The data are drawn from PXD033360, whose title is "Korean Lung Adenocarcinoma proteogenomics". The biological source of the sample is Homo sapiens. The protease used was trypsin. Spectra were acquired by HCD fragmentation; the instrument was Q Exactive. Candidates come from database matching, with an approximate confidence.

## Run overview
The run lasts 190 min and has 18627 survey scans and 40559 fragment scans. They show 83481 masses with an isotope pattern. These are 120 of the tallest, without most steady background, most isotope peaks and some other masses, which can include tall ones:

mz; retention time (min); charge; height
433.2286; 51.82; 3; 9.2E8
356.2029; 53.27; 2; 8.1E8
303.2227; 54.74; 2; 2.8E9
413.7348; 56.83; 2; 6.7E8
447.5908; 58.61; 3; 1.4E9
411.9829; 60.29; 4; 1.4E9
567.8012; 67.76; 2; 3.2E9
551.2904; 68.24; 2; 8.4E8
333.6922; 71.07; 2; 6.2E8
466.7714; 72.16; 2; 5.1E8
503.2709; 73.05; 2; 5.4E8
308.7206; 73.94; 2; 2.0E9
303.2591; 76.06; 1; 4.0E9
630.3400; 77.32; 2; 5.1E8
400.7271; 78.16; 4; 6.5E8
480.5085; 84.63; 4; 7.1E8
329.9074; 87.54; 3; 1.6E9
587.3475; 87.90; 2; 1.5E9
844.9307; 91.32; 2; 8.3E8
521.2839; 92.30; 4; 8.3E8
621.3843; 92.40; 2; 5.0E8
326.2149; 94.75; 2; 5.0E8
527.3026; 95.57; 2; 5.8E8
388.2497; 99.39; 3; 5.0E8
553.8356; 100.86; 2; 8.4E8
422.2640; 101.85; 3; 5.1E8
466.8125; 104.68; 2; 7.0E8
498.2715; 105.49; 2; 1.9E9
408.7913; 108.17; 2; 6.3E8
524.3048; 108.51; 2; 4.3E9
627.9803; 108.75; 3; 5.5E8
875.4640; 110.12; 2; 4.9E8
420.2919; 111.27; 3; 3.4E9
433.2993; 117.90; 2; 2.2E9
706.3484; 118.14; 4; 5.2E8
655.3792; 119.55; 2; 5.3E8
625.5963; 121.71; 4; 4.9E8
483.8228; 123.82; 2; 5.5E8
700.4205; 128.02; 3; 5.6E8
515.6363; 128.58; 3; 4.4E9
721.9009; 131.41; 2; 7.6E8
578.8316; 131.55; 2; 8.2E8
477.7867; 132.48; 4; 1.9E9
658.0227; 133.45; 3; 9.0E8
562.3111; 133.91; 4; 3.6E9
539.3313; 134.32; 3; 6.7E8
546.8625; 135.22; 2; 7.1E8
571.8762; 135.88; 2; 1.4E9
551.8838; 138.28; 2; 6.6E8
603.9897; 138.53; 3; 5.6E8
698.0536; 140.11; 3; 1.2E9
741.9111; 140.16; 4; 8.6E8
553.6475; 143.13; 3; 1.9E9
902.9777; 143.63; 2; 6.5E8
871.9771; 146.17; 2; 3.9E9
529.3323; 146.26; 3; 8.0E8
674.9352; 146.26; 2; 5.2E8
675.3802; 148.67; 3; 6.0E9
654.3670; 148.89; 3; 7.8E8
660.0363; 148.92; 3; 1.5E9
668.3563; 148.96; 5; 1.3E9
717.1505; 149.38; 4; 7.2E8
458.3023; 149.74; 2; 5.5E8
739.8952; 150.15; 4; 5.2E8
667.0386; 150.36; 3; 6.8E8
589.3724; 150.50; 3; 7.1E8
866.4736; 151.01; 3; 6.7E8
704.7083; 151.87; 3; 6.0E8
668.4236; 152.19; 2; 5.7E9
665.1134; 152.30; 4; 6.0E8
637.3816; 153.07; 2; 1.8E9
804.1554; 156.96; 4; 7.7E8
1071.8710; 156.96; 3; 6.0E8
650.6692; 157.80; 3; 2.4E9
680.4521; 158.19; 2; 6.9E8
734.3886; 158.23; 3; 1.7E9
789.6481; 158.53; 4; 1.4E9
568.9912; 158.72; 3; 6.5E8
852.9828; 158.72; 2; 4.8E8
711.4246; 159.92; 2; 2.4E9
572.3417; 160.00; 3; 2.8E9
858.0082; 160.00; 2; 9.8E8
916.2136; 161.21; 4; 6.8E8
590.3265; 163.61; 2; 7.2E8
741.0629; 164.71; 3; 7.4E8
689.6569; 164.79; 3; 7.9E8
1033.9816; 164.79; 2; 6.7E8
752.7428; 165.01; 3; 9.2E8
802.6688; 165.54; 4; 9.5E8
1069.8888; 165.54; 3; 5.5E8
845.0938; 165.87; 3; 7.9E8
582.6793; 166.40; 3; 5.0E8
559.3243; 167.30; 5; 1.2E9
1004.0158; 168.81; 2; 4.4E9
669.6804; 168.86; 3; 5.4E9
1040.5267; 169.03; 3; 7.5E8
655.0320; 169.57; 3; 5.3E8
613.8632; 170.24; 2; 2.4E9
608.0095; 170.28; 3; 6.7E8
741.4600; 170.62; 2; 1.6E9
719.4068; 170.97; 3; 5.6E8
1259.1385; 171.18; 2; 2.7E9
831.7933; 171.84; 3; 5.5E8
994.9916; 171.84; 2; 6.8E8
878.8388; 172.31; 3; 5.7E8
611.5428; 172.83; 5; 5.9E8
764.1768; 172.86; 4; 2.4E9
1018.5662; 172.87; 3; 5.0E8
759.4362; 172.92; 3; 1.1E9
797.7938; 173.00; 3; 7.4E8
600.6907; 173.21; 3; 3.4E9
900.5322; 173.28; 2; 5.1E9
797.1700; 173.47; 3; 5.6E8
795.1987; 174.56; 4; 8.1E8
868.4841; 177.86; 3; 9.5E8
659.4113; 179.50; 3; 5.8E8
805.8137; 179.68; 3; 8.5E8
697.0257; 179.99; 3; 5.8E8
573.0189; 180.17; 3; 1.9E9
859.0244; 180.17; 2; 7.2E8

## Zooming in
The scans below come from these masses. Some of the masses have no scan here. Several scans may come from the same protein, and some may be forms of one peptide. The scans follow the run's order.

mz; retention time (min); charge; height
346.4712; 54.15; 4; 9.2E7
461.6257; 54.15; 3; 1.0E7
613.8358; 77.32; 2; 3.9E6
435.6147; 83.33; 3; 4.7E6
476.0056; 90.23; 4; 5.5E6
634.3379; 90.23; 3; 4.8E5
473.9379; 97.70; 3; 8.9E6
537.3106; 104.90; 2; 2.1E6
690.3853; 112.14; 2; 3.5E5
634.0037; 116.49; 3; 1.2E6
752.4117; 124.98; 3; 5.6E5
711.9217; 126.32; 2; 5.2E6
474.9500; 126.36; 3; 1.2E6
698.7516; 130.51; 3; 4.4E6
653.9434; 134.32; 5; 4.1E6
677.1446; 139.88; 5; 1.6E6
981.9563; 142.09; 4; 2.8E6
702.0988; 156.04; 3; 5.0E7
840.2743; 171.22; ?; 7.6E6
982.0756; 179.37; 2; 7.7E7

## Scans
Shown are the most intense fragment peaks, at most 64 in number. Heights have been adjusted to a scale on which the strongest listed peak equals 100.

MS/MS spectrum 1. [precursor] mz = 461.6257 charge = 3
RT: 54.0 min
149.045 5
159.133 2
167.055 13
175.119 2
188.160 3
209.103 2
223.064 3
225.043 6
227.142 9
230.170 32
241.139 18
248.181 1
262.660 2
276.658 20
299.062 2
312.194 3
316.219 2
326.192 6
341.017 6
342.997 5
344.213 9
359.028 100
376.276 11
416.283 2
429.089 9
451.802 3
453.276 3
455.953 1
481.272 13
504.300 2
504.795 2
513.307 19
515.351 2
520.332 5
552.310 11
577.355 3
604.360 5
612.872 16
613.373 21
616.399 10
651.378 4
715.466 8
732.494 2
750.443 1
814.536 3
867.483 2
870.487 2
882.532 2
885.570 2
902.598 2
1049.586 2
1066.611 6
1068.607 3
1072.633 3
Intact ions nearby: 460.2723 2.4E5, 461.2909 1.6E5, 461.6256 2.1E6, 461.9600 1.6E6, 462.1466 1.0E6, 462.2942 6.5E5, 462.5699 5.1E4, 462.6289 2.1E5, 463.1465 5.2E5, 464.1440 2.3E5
Assignment: (+229.16)-NHAVVTRK(+229.16)
Confidence in the match: 99%
Protein: Serotransferrin (TF, P02787)
Annotation: 230.170 [tag ion], 241.139 [b2 2+], 276.658 [b3 2+], 316.219 [a1], 326.192 [b4 2+], 344.213 [b1], 376.276 [y1], 416.283 [y5 2+], 451.802 [y6 2+], 453.276 [a2], 455.953 [precursor-NH3 3+], 481.272 [b2], 504.300 [b7 2+], 515.351 [y2-NH3], 520.332 [y7 2+], 552.310 [b3], 616.399 [y3-NH3], 651.378 [b4], 715.466 [y4-NH3], 732.494 [y4], 750.443 [b5], 814.536 [y5-NH3], 885.570 [y6-NH3], 902.598 [y6]

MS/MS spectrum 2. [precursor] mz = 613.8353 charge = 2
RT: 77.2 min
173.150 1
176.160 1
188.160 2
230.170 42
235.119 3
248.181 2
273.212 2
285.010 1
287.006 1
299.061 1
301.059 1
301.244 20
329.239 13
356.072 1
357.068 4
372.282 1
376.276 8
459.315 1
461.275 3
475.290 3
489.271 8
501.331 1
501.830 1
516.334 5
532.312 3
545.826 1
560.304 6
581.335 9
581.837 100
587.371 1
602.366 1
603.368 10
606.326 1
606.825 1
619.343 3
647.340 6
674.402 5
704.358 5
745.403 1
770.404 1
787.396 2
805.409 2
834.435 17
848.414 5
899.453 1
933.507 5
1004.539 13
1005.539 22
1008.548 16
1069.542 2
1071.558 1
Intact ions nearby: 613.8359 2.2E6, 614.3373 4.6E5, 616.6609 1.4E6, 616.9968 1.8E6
Assignment: (+229.16)-VC(+57.02)ASGM(+15.99)K(+229.16)
Confidence in the match: 99%
Protein: Acetyl-CoA acetyltransferase, mitochondrial (ACAT1, P24752)
Annotation: 230.170 [tag ion], 301.244 [a1], 329.239 [b1], 376.276 [y1], 459.315 [y2-CH4SO], 461.275 [a2], 489.271 [b2], 516.334 [y3-CH4SO], 532.312 [a3], 560.304 [b3], 581.837 [precursor-CH4SO 2+], 603.368 [y4-CH4SO], 619.343 [a4], 647.340 [b4], 674.402 [y5-CH4SO], 704.358 [b5], 787.396 [b6-CH4SO], 834.435 [y6-CH4SO]

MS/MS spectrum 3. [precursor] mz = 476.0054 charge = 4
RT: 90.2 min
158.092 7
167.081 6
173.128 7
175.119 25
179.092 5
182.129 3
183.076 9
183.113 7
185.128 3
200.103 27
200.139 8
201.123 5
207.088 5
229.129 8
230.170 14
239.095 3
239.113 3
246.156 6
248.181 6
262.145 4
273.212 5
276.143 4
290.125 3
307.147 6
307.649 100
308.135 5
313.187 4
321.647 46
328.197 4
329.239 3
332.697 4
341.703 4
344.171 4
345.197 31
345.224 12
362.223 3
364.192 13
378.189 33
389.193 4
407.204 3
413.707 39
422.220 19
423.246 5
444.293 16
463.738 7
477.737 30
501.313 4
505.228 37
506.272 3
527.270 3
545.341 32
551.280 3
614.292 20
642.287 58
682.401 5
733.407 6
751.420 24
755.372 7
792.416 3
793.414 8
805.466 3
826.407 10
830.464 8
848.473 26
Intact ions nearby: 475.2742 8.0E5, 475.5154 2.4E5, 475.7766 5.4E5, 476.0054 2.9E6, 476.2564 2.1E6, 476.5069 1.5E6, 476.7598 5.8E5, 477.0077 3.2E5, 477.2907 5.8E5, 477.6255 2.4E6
Assignment: (+229.16)-DC(+57.02)HLAQVPS(-18.01)HTVVAR
Confidence in the match: 90%
Protein: Serotransferrin (TF, P02787)
Annotation: 158.092 [y1-NH3], 167.081 [internal PS(-18.01)], 173.128 [internal TV-CO], 175.119 [y1], 179.092 [internal S(-18.01)H-CO], 183.113 [internal TV-H2O], 185.128 [internal LA], 200.103 [internal AQ], 201.123 [internal TV], 207.088 [internal S(-18.01)H], 229.129 [y2-NH3], 230.170 [tag ion], 239.113 [internal HT], 246.156 [y2], 290.125 [internal S(-18.01)HT-H2O], 308.135 [internal S(-18.01)HT], 313.187 [internal LAQ], 321.647 [b3 2+], 328.197 [y3-NH3], 332.697 [y6-H2O 2+], 341.703 [y6 2+], 345.197 [b1], 345.224 [y3], 378.189 [b4 2+], 407.204 [internal S(-18.01)HTV], 413.707 [b5 2+], 444.293 [y4], 477.737 [b6 2+], 505.228 [b2], 527.270 [b7 2+], 545.341 [y5], 614.292 [a3], 642.287 [b3], 682.401 [y6], 733.407 [y7-H2O], 751.420 [y7], 755.372 [b4], 826.407 [b5], 830.464 [y8-H2O], 848.473 [y8]

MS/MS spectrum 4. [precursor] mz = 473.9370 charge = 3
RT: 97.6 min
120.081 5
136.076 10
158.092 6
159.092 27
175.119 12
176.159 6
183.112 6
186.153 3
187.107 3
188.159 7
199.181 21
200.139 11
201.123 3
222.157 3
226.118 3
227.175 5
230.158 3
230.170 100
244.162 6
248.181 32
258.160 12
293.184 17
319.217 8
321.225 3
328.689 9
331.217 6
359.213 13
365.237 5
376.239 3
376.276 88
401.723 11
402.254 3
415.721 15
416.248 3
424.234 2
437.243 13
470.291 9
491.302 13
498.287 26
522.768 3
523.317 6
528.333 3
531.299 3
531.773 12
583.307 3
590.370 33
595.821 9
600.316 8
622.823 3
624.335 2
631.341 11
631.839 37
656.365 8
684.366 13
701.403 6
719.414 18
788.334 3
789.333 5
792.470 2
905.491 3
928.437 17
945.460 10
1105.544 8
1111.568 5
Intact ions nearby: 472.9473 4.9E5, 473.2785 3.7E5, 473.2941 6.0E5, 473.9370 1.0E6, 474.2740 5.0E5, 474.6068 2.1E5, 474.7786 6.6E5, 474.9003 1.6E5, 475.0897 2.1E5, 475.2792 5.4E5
Assignment: (+229.16)-ERWEDVK(+229.16)
Confidence in the match: 99%
Protein: MAP kinase-activated protein kinase 2 (MAPKAPK2, P49137)
Annotation: 159.092 [immonium W], 230.170 [tag ion], 258.160 [b2 2+], 331.217 [a1], 359.213 [b1], 376.276 [y1], 415.721 [b4 2+], 498.287 [b2-NH3], 522.768 [b6 2+], 531.299 [y6 2+], 590.370 [y3], 684.366 [b3-NH3], 701.403 [y4-H2O], 719.414 [y4], 905.491 [y5], 928.437 [b5-NH3], 945.460 [b5]

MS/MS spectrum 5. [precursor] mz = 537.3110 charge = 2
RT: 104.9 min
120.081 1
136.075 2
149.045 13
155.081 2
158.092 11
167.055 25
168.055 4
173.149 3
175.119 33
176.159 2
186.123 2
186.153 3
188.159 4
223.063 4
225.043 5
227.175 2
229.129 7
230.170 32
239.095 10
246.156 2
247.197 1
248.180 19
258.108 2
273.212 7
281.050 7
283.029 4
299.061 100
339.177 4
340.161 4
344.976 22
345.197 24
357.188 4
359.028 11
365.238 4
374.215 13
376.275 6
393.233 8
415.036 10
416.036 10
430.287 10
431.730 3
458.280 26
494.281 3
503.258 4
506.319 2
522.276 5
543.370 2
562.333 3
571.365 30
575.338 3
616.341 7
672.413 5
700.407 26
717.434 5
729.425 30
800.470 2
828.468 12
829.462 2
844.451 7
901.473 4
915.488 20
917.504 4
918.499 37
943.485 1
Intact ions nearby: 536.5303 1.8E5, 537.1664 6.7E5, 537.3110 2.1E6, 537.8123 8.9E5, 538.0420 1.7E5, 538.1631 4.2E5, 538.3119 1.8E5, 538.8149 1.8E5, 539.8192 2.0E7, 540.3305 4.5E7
Assignment: (+229.16)-DILEQAR
Confidence in the match: 99%
Protein: HLA class II histocompatibility antigen, DRB1 beta chain (HLA-DRB1, P01911)
Annotation: 158.092 [y1-NH3], 175.119 [y1], 229.129 [y2-NH3], 230.170 [tag ion], 246.156 [y2], 345.197 [b1], 357.188 [y3-NH3], 374.215 [y3], 430.287 [a2], 458.280 [b2], 503.258 [y4], 543.370 [a3], 571.365 [b3], 616.341 [y5], 672.413 [a4], 700.407 [b4], 729.425 [y6], 800.470 [a5], 828.468 [b5]

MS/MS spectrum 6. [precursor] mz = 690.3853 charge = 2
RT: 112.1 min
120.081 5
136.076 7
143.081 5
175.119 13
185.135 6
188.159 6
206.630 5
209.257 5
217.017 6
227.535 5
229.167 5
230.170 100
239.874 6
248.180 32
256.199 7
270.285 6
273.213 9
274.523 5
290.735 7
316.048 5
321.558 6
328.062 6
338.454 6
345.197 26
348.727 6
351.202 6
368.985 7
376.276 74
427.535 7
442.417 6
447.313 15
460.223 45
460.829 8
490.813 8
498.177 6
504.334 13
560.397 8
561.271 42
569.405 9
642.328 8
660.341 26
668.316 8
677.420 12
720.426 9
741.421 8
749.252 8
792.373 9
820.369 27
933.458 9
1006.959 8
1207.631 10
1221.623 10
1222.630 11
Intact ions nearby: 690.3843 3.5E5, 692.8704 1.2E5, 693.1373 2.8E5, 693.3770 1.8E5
Assignment: (+229.16)-DDTVC(+57.02)LAK(+229.16)
Confidence in the match: 99%
Protein: Serotransferrin (TF, P02787)
Annotation: 230.170 [tag ion], 345.197 [b1], 376.276 [y1], 447.313 [y2], 460.223 [b2], 560.397 [y3], 561.271 [b3], 642.328 [b4-H2O], 660.341 [b4], 720.426 [y4], 792.373 [a5], 820.369 [b5], 933.458 [b6]

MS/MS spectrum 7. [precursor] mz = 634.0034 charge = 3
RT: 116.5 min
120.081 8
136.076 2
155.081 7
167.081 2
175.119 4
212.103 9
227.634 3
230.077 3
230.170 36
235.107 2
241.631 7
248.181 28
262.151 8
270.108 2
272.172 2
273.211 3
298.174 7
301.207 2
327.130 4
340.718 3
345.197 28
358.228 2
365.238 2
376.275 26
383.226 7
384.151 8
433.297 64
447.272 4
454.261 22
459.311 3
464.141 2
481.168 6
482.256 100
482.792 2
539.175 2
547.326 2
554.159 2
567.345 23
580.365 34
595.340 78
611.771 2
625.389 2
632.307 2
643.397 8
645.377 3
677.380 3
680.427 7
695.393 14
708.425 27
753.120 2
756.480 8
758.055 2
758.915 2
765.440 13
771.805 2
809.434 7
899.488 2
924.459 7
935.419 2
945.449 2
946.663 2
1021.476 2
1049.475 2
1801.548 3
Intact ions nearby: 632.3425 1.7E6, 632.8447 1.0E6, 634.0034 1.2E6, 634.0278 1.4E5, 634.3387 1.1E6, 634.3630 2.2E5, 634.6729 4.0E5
Assignment: (+229.16)-DHLIGPNDNDFGK(+229.16)
Confidence in the match: 99%
Protein: Zinc finger CCCH domain-containing protein 7A (ZC3H7A, Q8IWR0)
Annotation: 120.081 [immonium F], 155.081 [internal GP], 212.103 [internal PN], 230.077 [internal ND], 230.170 [tag ion], 241.631 [b2 2+], 298.174 [b3 2+], 327.130 [internal PND], 345.197 [b1], 376.275 [y1], 383.226 [b5 2+], 384.151 [internal GPND], 433.297 [y2], 454.261 [a2], 482.256 [b2], 567.345 [a3], 580.365 [y3], 595.340 [b3], 677.380 [y4-H2O], 680.427 [a4], 695.393 [y4], 708.425 [b4], 765.440 [b5], 809.434 [y5], 924.459 [y6], 1021.476 [y7-NH3]

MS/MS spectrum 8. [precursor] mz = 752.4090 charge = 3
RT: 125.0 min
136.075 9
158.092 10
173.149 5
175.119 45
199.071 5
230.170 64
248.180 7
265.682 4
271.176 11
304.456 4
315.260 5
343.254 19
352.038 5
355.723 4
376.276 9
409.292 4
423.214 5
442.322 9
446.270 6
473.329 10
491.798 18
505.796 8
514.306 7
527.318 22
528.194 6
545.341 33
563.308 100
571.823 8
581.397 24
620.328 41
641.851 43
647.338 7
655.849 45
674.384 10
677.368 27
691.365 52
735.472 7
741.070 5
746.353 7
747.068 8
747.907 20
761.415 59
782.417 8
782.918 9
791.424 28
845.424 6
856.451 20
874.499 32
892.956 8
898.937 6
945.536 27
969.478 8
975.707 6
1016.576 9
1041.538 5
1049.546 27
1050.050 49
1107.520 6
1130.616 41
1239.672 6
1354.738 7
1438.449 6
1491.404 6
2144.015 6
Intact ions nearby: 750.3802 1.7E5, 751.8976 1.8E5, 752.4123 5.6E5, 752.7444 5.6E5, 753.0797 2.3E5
Assignment: (+229.16)-LVRPGEEDNAAISEVGTIR
Confidence in the match: 99%
Protein: Bone morphogenetic protein receptor type-2 (BMPR2, Q13873)
Annotation: 158.092 [y1-NH3], 175.119 [y1], 230.170 [tag ion], 271.176 [y2-NH3], 315.260 [a1], 343.254 [b1], 442.322 [b2], 446.270 [y4], 505.796 [b7 2+], 528.194 [internal PGEED], 545.341 [y5], 563.308 [b8 2+], 581.397 [b3-NH3], 620.328 [b9 2+], 647.338 [b10-NH3 2+], 655.849 [b10 2+], 674.384 [y6], 691.365 [b11 2+], 735.472 [b5-NH3], 747.907 [b12 2+], 761.415 [y7], 782.417 [b13-H2O 2+], 782.918 [b13-NH3 2+], 791.424 [b13 2+], 874.499 [y8], 898.937 [y17-NH3 2+], 945.536 [y9], 1016.576 [y10], 1130.616 [y11]

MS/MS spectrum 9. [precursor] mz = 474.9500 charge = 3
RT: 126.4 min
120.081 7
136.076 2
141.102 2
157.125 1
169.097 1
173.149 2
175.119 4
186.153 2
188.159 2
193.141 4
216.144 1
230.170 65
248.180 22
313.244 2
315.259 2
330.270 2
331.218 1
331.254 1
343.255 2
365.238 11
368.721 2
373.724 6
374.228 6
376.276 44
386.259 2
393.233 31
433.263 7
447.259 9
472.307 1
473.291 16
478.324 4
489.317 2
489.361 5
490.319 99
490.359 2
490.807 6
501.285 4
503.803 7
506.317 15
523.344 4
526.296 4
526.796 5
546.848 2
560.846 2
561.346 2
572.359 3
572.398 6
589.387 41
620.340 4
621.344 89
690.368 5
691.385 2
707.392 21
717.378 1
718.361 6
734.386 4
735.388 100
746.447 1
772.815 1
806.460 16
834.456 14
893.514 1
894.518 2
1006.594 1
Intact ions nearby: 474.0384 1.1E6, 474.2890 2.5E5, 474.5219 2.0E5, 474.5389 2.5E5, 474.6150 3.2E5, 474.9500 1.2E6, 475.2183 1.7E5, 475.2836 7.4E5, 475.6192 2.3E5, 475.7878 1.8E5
Assignment: (+229.16)-YLDNVVNK(+229.16)
Confidence in the match: 99%
Protein: TBC1 domain family member 9B (TBC1D9B, Q66K14)
Annotation: 136.076 [immonium Y], 230.170 [tag ion], 365.238 [a1], 376.276 [y1], 393.233 [b1], 472.307 [y2-H2O], 473.291 [y2-NH3], 478.324 [a2], 490.319 [y2], 506.317 [b2], 572.359 [y3-NH3], 589.387 [y3], 621.344 [b3], 707.392 [a4], 717.378 [b4-H2O], 718.361 [b4-NH3], 735.388 [b4], 806.460 [a5], 834.456 [b5]

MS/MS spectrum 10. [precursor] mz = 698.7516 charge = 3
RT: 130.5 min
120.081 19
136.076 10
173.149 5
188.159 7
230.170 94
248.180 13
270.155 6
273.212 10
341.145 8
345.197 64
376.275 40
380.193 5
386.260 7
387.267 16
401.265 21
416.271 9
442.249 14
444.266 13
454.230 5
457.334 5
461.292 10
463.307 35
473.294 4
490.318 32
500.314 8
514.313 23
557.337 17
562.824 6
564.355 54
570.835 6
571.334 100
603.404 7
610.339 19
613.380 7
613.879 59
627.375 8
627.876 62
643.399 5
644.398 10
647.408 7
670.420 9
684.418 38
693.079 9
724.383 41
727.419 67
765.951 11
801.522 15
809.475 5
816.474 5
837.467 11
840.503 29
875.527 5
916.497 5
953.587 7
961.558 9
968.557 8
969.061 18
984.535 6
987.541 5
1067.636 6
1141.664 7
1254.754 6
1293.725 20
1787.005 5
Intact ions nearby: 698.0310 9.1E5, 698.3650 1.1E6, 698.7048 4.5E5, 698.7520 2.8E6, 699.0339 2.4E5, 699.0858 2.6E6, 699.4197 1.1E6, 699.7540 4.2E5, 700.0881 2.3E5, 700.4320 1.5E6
Assignment: (+229.16)-DVK(+229.16)PENLLYTSK(+229.16)
Confidence in the match: 99%
Protein: MAP kinase-activated protein kinase 2 (MAPKAPK2, P49137) (or a close relative)
Annotation: 136.076 [immonium Y], 230.170 [tag ion], 341.145 [internal PEN], 345.197 [b1], 376.275 [y1], 401.265 [b3 2+], 416.271 [a2], 444.266 [b2], 454.230 [internal PENL], 457.334 [internal VK(+229.16)], 463.307 [y2], 514.313 [b5 2+], 562.824 [b6-NH3 2+], 564.355 [y3], 571.334 [b6 2+], 627.876 [b7 2+], 684.418 [b8 2+], 693.079 [precursor-NH3 3+], 727.419 [y4], 765.951 [b9 2+], 801.522 [b3], 816.474 [b10 2+], 840.503 [y5], 875.527 [y11 2+], 953.587 [y6], 1067.636 [y7], 1141.664 [b6], 1254.754 [b7], 1293.725 [y9]

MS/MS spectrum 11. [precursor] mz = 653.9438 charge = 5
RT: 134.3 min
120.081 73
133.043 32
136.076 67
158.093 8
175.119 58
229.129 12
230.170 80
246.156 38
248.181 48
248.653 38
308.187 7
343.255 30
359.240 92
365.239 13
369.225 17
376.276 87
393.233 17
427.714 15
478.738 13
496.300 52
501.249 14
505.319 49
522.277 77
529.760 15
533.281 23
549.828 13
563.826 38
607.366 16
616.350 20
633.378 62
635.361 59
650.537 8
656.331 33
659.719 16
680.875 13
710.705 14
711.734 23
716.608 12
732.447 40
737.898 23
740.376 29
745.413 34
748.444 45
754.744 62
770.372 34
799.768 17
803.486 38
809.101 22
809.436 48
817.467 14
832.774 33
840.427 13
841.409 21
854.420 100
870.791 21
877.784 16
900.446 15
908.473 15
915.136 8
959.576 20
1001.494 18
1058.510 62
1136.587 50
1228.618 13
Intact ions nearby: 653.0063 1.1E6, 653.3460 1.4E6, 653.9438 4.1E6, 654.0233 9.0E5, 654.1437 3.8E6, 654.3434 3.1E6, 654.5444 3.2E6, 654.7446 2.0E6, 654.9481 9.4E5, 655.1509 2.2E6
Assignment: (+229.16)-YELLC(+57.02)LDGTRK(+229.16)PVEEYANC(+57.02)HLAR
Confidence in the match: 99%
Protein: Serotransferrin (TF, P02787)
Annotation: 133.043 [immonium C(cam)], 136.076 [immonium Y], 158.093 [y1-NH3], 175.119 [y1], 229.129 [y2-NH3], 230.170 [tag ion], 246.156 [y2], 248.653 [y4 2+], 359.240 [y3], 365.239 [a1], 393.233 [b1], 496.300 [y4], 522.277 [b2], 607.366 [a3], 635.361 [b3], 650.537 [precursor-NH3 5+], 656.331 [y5], 710.705 [y16 3+], 711.734 [b14 3+], 748.444 [b4], 754.744 [b15 3+], 770.372 [y6], 809.101 [b16 3+], 809.436 [b16 3+ 13C], 832.774 [b17 3+], 841.409 [y7], 870.791 [b18 3+], 877.784 [y20 3+], 908.473 [b5], 1136.587 [b7]

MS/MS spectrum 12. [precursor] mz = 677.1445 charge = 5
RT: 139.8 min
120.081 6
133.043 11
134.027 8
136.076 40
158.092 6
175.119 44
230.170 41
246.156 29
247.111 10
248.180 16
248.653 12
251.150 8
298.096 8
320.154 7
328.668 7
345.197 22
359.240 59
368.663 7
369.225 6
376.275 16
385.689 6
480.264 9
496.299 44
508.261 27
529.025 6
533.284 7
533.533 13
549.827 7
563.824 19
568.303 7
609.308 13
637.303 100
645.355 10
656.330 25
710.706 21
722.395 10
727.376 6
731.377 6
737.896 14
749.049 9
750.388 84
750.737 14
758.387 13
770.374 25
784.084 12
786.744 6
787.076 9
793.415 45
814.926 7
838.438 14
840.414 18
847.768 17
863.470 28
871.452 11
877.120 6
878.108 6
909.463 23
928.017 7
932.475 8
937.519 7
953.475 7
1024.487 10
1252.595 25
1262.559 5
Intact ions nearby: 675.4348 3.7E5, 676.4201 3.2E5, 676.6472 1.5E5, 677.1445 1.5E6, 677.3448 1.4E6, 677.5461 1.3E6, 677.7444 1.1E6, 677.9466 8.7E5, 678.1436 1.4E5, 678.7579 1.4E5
Assignment: (+229.16)-DYELLC(+57.02)LDGTRK(+229.16)PVEEYANC(+57.02)HLAR as its M+1 isotope
Confidence in the match: 30%
Lower-ranked matches: (+229.16)-DYELLC(+57.02)LDGTR(+0.98)K(+229.16)PVEEYANC(+57.02)HLAR (25%); anything else (45%)
A deamidated peptide is hard to tell from a heavier isotope of the unmodified one.
Protein: Serotransferrin (TF, P02787), if the peptide is right
Annotation for the first candidate: 133.043 [immonium C(cam)], 136.076 [immonium Y], 158.092 [y1-NH3], 175.119 [y1], 230.170 [tag ion], 246.156 [y2], 248.653 [y4 2+], 251.150 [internal HL], 298.096 [internal C(+57.02)H], 320.154 [y5-NH3 2+], 328.668 [y5 2+], 345.197 [b1], 359.240 [y3], 385.689 [y6 2+], 480.264 [a2], 496.299 [y4], 508.261 [b2], 609.308 [a3], 637.303 [b3], 656.330 [y5], 710.706 [y16 3+], 722.395 [a4], 749.049 [y17 3+], 750.388 [b4], 770.374 [y6], 786.744 [y18 3+], 787.076 [y18 3+ 13C], 863.470 [b5], 1262.559 [y10]

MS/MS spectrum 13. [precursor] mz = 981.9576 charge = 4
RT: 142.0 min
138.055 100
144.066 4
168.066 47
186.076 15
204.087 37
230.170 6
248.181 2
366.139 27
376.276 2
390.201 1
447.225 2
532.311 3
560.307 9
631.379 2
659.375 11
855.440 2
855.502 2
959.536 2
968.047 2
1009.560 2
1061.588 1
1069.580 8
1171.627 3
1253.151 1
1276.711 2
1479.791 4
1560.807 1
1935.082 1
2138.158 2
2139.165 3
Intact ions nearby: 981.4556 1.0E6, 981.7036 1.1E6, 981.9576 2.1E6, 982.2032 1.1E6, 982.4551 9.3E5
Assignment: (+229.16)-C(+57.02)GLVPVLAENYN(+1987.71)K(+229.16) as its M+2 isotope
Confidence in the match: 90%
Protein: Serotransferrin (TF, P02787)
Annotation: 138.055 [oxonium HexNAc fragment], 144.066 [oxonium HexNAc fragment], 168.066 [oxonium HexNAc-2H2O], 186.076 [oxonium HexNAc-H2O], 204.087 [oxonium HexNAc], 230.170 [tag ion], 366.139 [oxonium HexHexNAc], 376.276 [y1], 390.201 [b1], 447.225 [b2], 532.311 [a3], 560.307 [b3], 631.379 [a4], 659.375 [b4], 855.502 [b6], 968.047 [Y0 2+], 1069.580 [Y1 2+], 1276.711 [y9], 1935.082 [Y0], 2138.158 [Y1], 2139.165 [Y1 13C]

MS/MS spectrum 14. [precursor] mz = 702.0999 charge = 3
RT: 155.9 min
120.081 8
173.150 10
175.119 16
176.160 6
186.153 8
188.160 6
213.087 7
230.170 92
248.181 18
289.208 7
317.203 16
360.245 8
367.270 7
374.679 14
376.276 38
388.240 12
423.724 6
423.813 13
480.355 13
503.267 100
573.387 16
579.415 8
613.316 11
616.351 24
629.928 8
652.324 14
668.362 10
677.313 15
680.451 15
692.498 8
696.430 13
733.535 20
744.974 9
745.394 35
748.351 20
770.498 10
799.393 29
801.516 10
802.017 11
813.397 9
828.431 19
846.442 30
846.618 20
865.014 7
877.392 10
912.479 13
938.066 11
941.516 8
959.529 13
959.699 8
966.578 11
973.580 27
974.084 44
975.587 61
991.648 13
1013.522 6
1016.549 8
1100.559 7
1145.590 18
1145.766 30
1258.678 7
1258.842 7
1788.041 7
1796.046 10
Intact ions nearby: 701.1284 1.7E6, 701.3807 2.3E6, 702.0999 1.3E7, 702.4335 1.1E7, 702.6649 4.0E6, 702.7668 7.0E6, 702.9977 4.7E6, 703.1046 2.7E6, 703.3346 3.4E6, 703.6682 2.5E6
Assignment: (+229.16)-SADIETIGEILK(+229.16)K(+229.16)
Confidence in the match: 99%
Protein: Heterogeneous nuclear ribonucleoprotein K (HNRNPK, P61978)
Annotation: 230.170 [tag ion], 289.208 [a1], 317.203 [b1], 360.245 [a2], 367.270 [y2 2+], 376.276 [y1], 388.240 [b2], 423.813 [y3 2+], 480.355 [y4 2+], 503.267 [b3], 573.387 [y6 2+], 616.351 [b4], 629.928 [y7 2+], 680.451 [y8 2+], 696.430 [precursor-NH3 3+], 733.535 [y2], 744.974 [y9 2+], 745.394 [b5], 801.516 [y10 2+], 802.017 [y10 2+ 13C], 828.431 [b6-H2O], 846.442 [b6], 846.618 [y3], 865.014 [b12 2+], 941.516 [b7-H2O], 959.529 [b7], 959.699 [y4], 1016.549 [b8], 1145.590 [b9], 1145.766 [y6], 1258.678 [b10], 1258.842 [y7]

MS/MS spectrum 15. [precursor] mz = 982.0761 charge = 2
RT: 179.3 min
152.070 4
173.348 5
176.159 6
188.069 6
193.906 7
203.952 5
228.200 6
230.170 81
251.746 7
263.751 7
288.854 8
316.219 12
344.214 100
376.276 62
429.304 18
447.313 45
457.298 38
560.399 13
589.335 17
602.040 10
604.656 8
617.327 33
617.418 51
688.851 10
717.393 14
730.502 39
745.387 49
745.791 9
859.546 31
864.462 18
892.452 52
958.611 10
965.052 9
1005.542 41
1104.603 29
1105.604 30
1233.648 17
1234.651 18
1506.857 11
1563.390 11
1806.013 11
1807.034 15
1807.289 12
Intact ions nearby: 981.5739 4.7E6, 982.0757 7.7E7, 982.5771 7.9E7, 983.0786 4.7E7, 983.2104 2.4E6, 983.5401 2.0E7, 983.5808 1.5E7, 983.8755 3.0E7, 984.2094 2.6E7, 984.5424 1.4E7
Assignment: (+229.16)-NIC(+57.02)QFLVEIGLAK(+229.16)
Confidence in the match: 99%
Protein: Eukaryotic translation initiation factor 1 (EIF1, P41567)
Annotation: 230.170 [tag ion], 316.219 [a1], 344.214 [b1], 376.276 [y1], 429.304 [a2], 447.313 [y2], 457.298 [b2], 560.399 [y3], 589.335 [a3], 617.327 [b3], 617.418 [y4], 717.393 [a4], 730.502 [y5], 745.387 [b4], 859.546 [y6], 864.462 [a5], 892.452 [b5], 958.611 [y7], 1005.542 [b6], 1104.603 [b7], 1105.604 [b7 13C], 1233.648 [b8], 1234.651 [b8 13C], 1506.857 [y11]

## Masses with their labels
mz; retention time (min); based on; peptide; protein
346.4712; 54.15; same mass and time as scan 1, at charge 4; (+229.16)-NHAVVTRK(+229.16); TF
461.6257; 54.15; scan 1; (+229.16)-NHAVVTRK(+229.16); TF
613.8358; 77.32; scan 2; (+229.16)-VC(+57.02)ASGM(+15.99)K(+229.16); ACAT1
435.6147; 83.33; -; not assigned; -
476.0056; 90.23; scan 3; (+229.16)-DC(+57.02)HLAQVPS(-18.01)HTVVAR; TF
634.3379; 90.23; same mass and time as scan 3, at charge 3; (+229.16)-DC(+57.02)HLAQVPS(-18.01)HTVVAR; TF
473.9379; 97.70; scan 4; (+229.16)-ERWEDVK(+229.16); MAPKAPK2
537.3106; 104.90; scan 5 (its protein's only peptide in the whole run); (+229.16)-DILEQAR; HLA-DRB1 (rests on one peptide)
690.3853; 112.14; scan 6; (+229.16)-DDTVC(+57.02)LAK(+229.16); TF
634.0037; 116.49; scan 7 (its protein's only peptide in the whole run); (+229.16)-DHLIGPNDNDFGK(+229.16); ZC3H7A (rests on one peptide)
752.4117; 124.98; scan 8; (+229.16)-LVRPGEEDNAAISEVGTIR; BMPR2
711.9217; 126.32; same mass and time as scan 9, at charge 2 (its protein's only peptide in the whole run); (+229.16)-YLDNVVNK(+229.16); TBC1D9B (rests on one peptide)
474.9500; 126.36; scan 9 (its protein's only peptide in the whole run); (+229.16)-YLDNVVNK(+229.16); TBC1D9B (rests on one peptide)
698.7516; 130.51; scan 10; (+229.16)-DVK(+229.16)PENLLYTSK(+229.16); MAPKAPK2 (or a close relative)
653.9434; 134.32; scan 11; (+229.16)-YELLC(+57.02)LDGTRK(+229.16)PVEEYANC(+57.02)HLAR; TF
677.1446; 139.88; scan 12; (+229.16)-DYELLC(+57.02)LDGTRK(+229.16)PVEEYANC(+57.02)HLAR as its M+1 isotope (only a guess); TF, if the peptide is right
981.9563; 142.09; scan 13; (+229.16)-C(+57.02)GLVPVLAENYN(+1987.71)K(+229.16) as its M+2 isotope; TF
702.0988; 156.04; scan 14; (+229.16)-SADIETIGEILK(+229.16)K(+229.16); HNRNPK
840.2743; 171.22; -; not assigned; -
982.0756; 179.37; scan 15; (+229.16)-NIC(+57.02)QFLVEIGLAK(+229.16); EIF1

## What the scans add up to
- Scans 1, 3, 6, 11 and 13: 5 peptides of Serotransferrin (TF, P02787). These scans cover residues 259-273, 421-433, 578-600, 603-610 and 652-659 of its 698 residues. Scan 12 may belong here too.
- Scans 4 and 10: 2 peptides of MAP kinase-activated protein kinase 2 (MAPKAPK2, P49137). These scans cover residues 186-197 and 347-353 of its 400 residues. 1 of the peptides could also come from a close relative.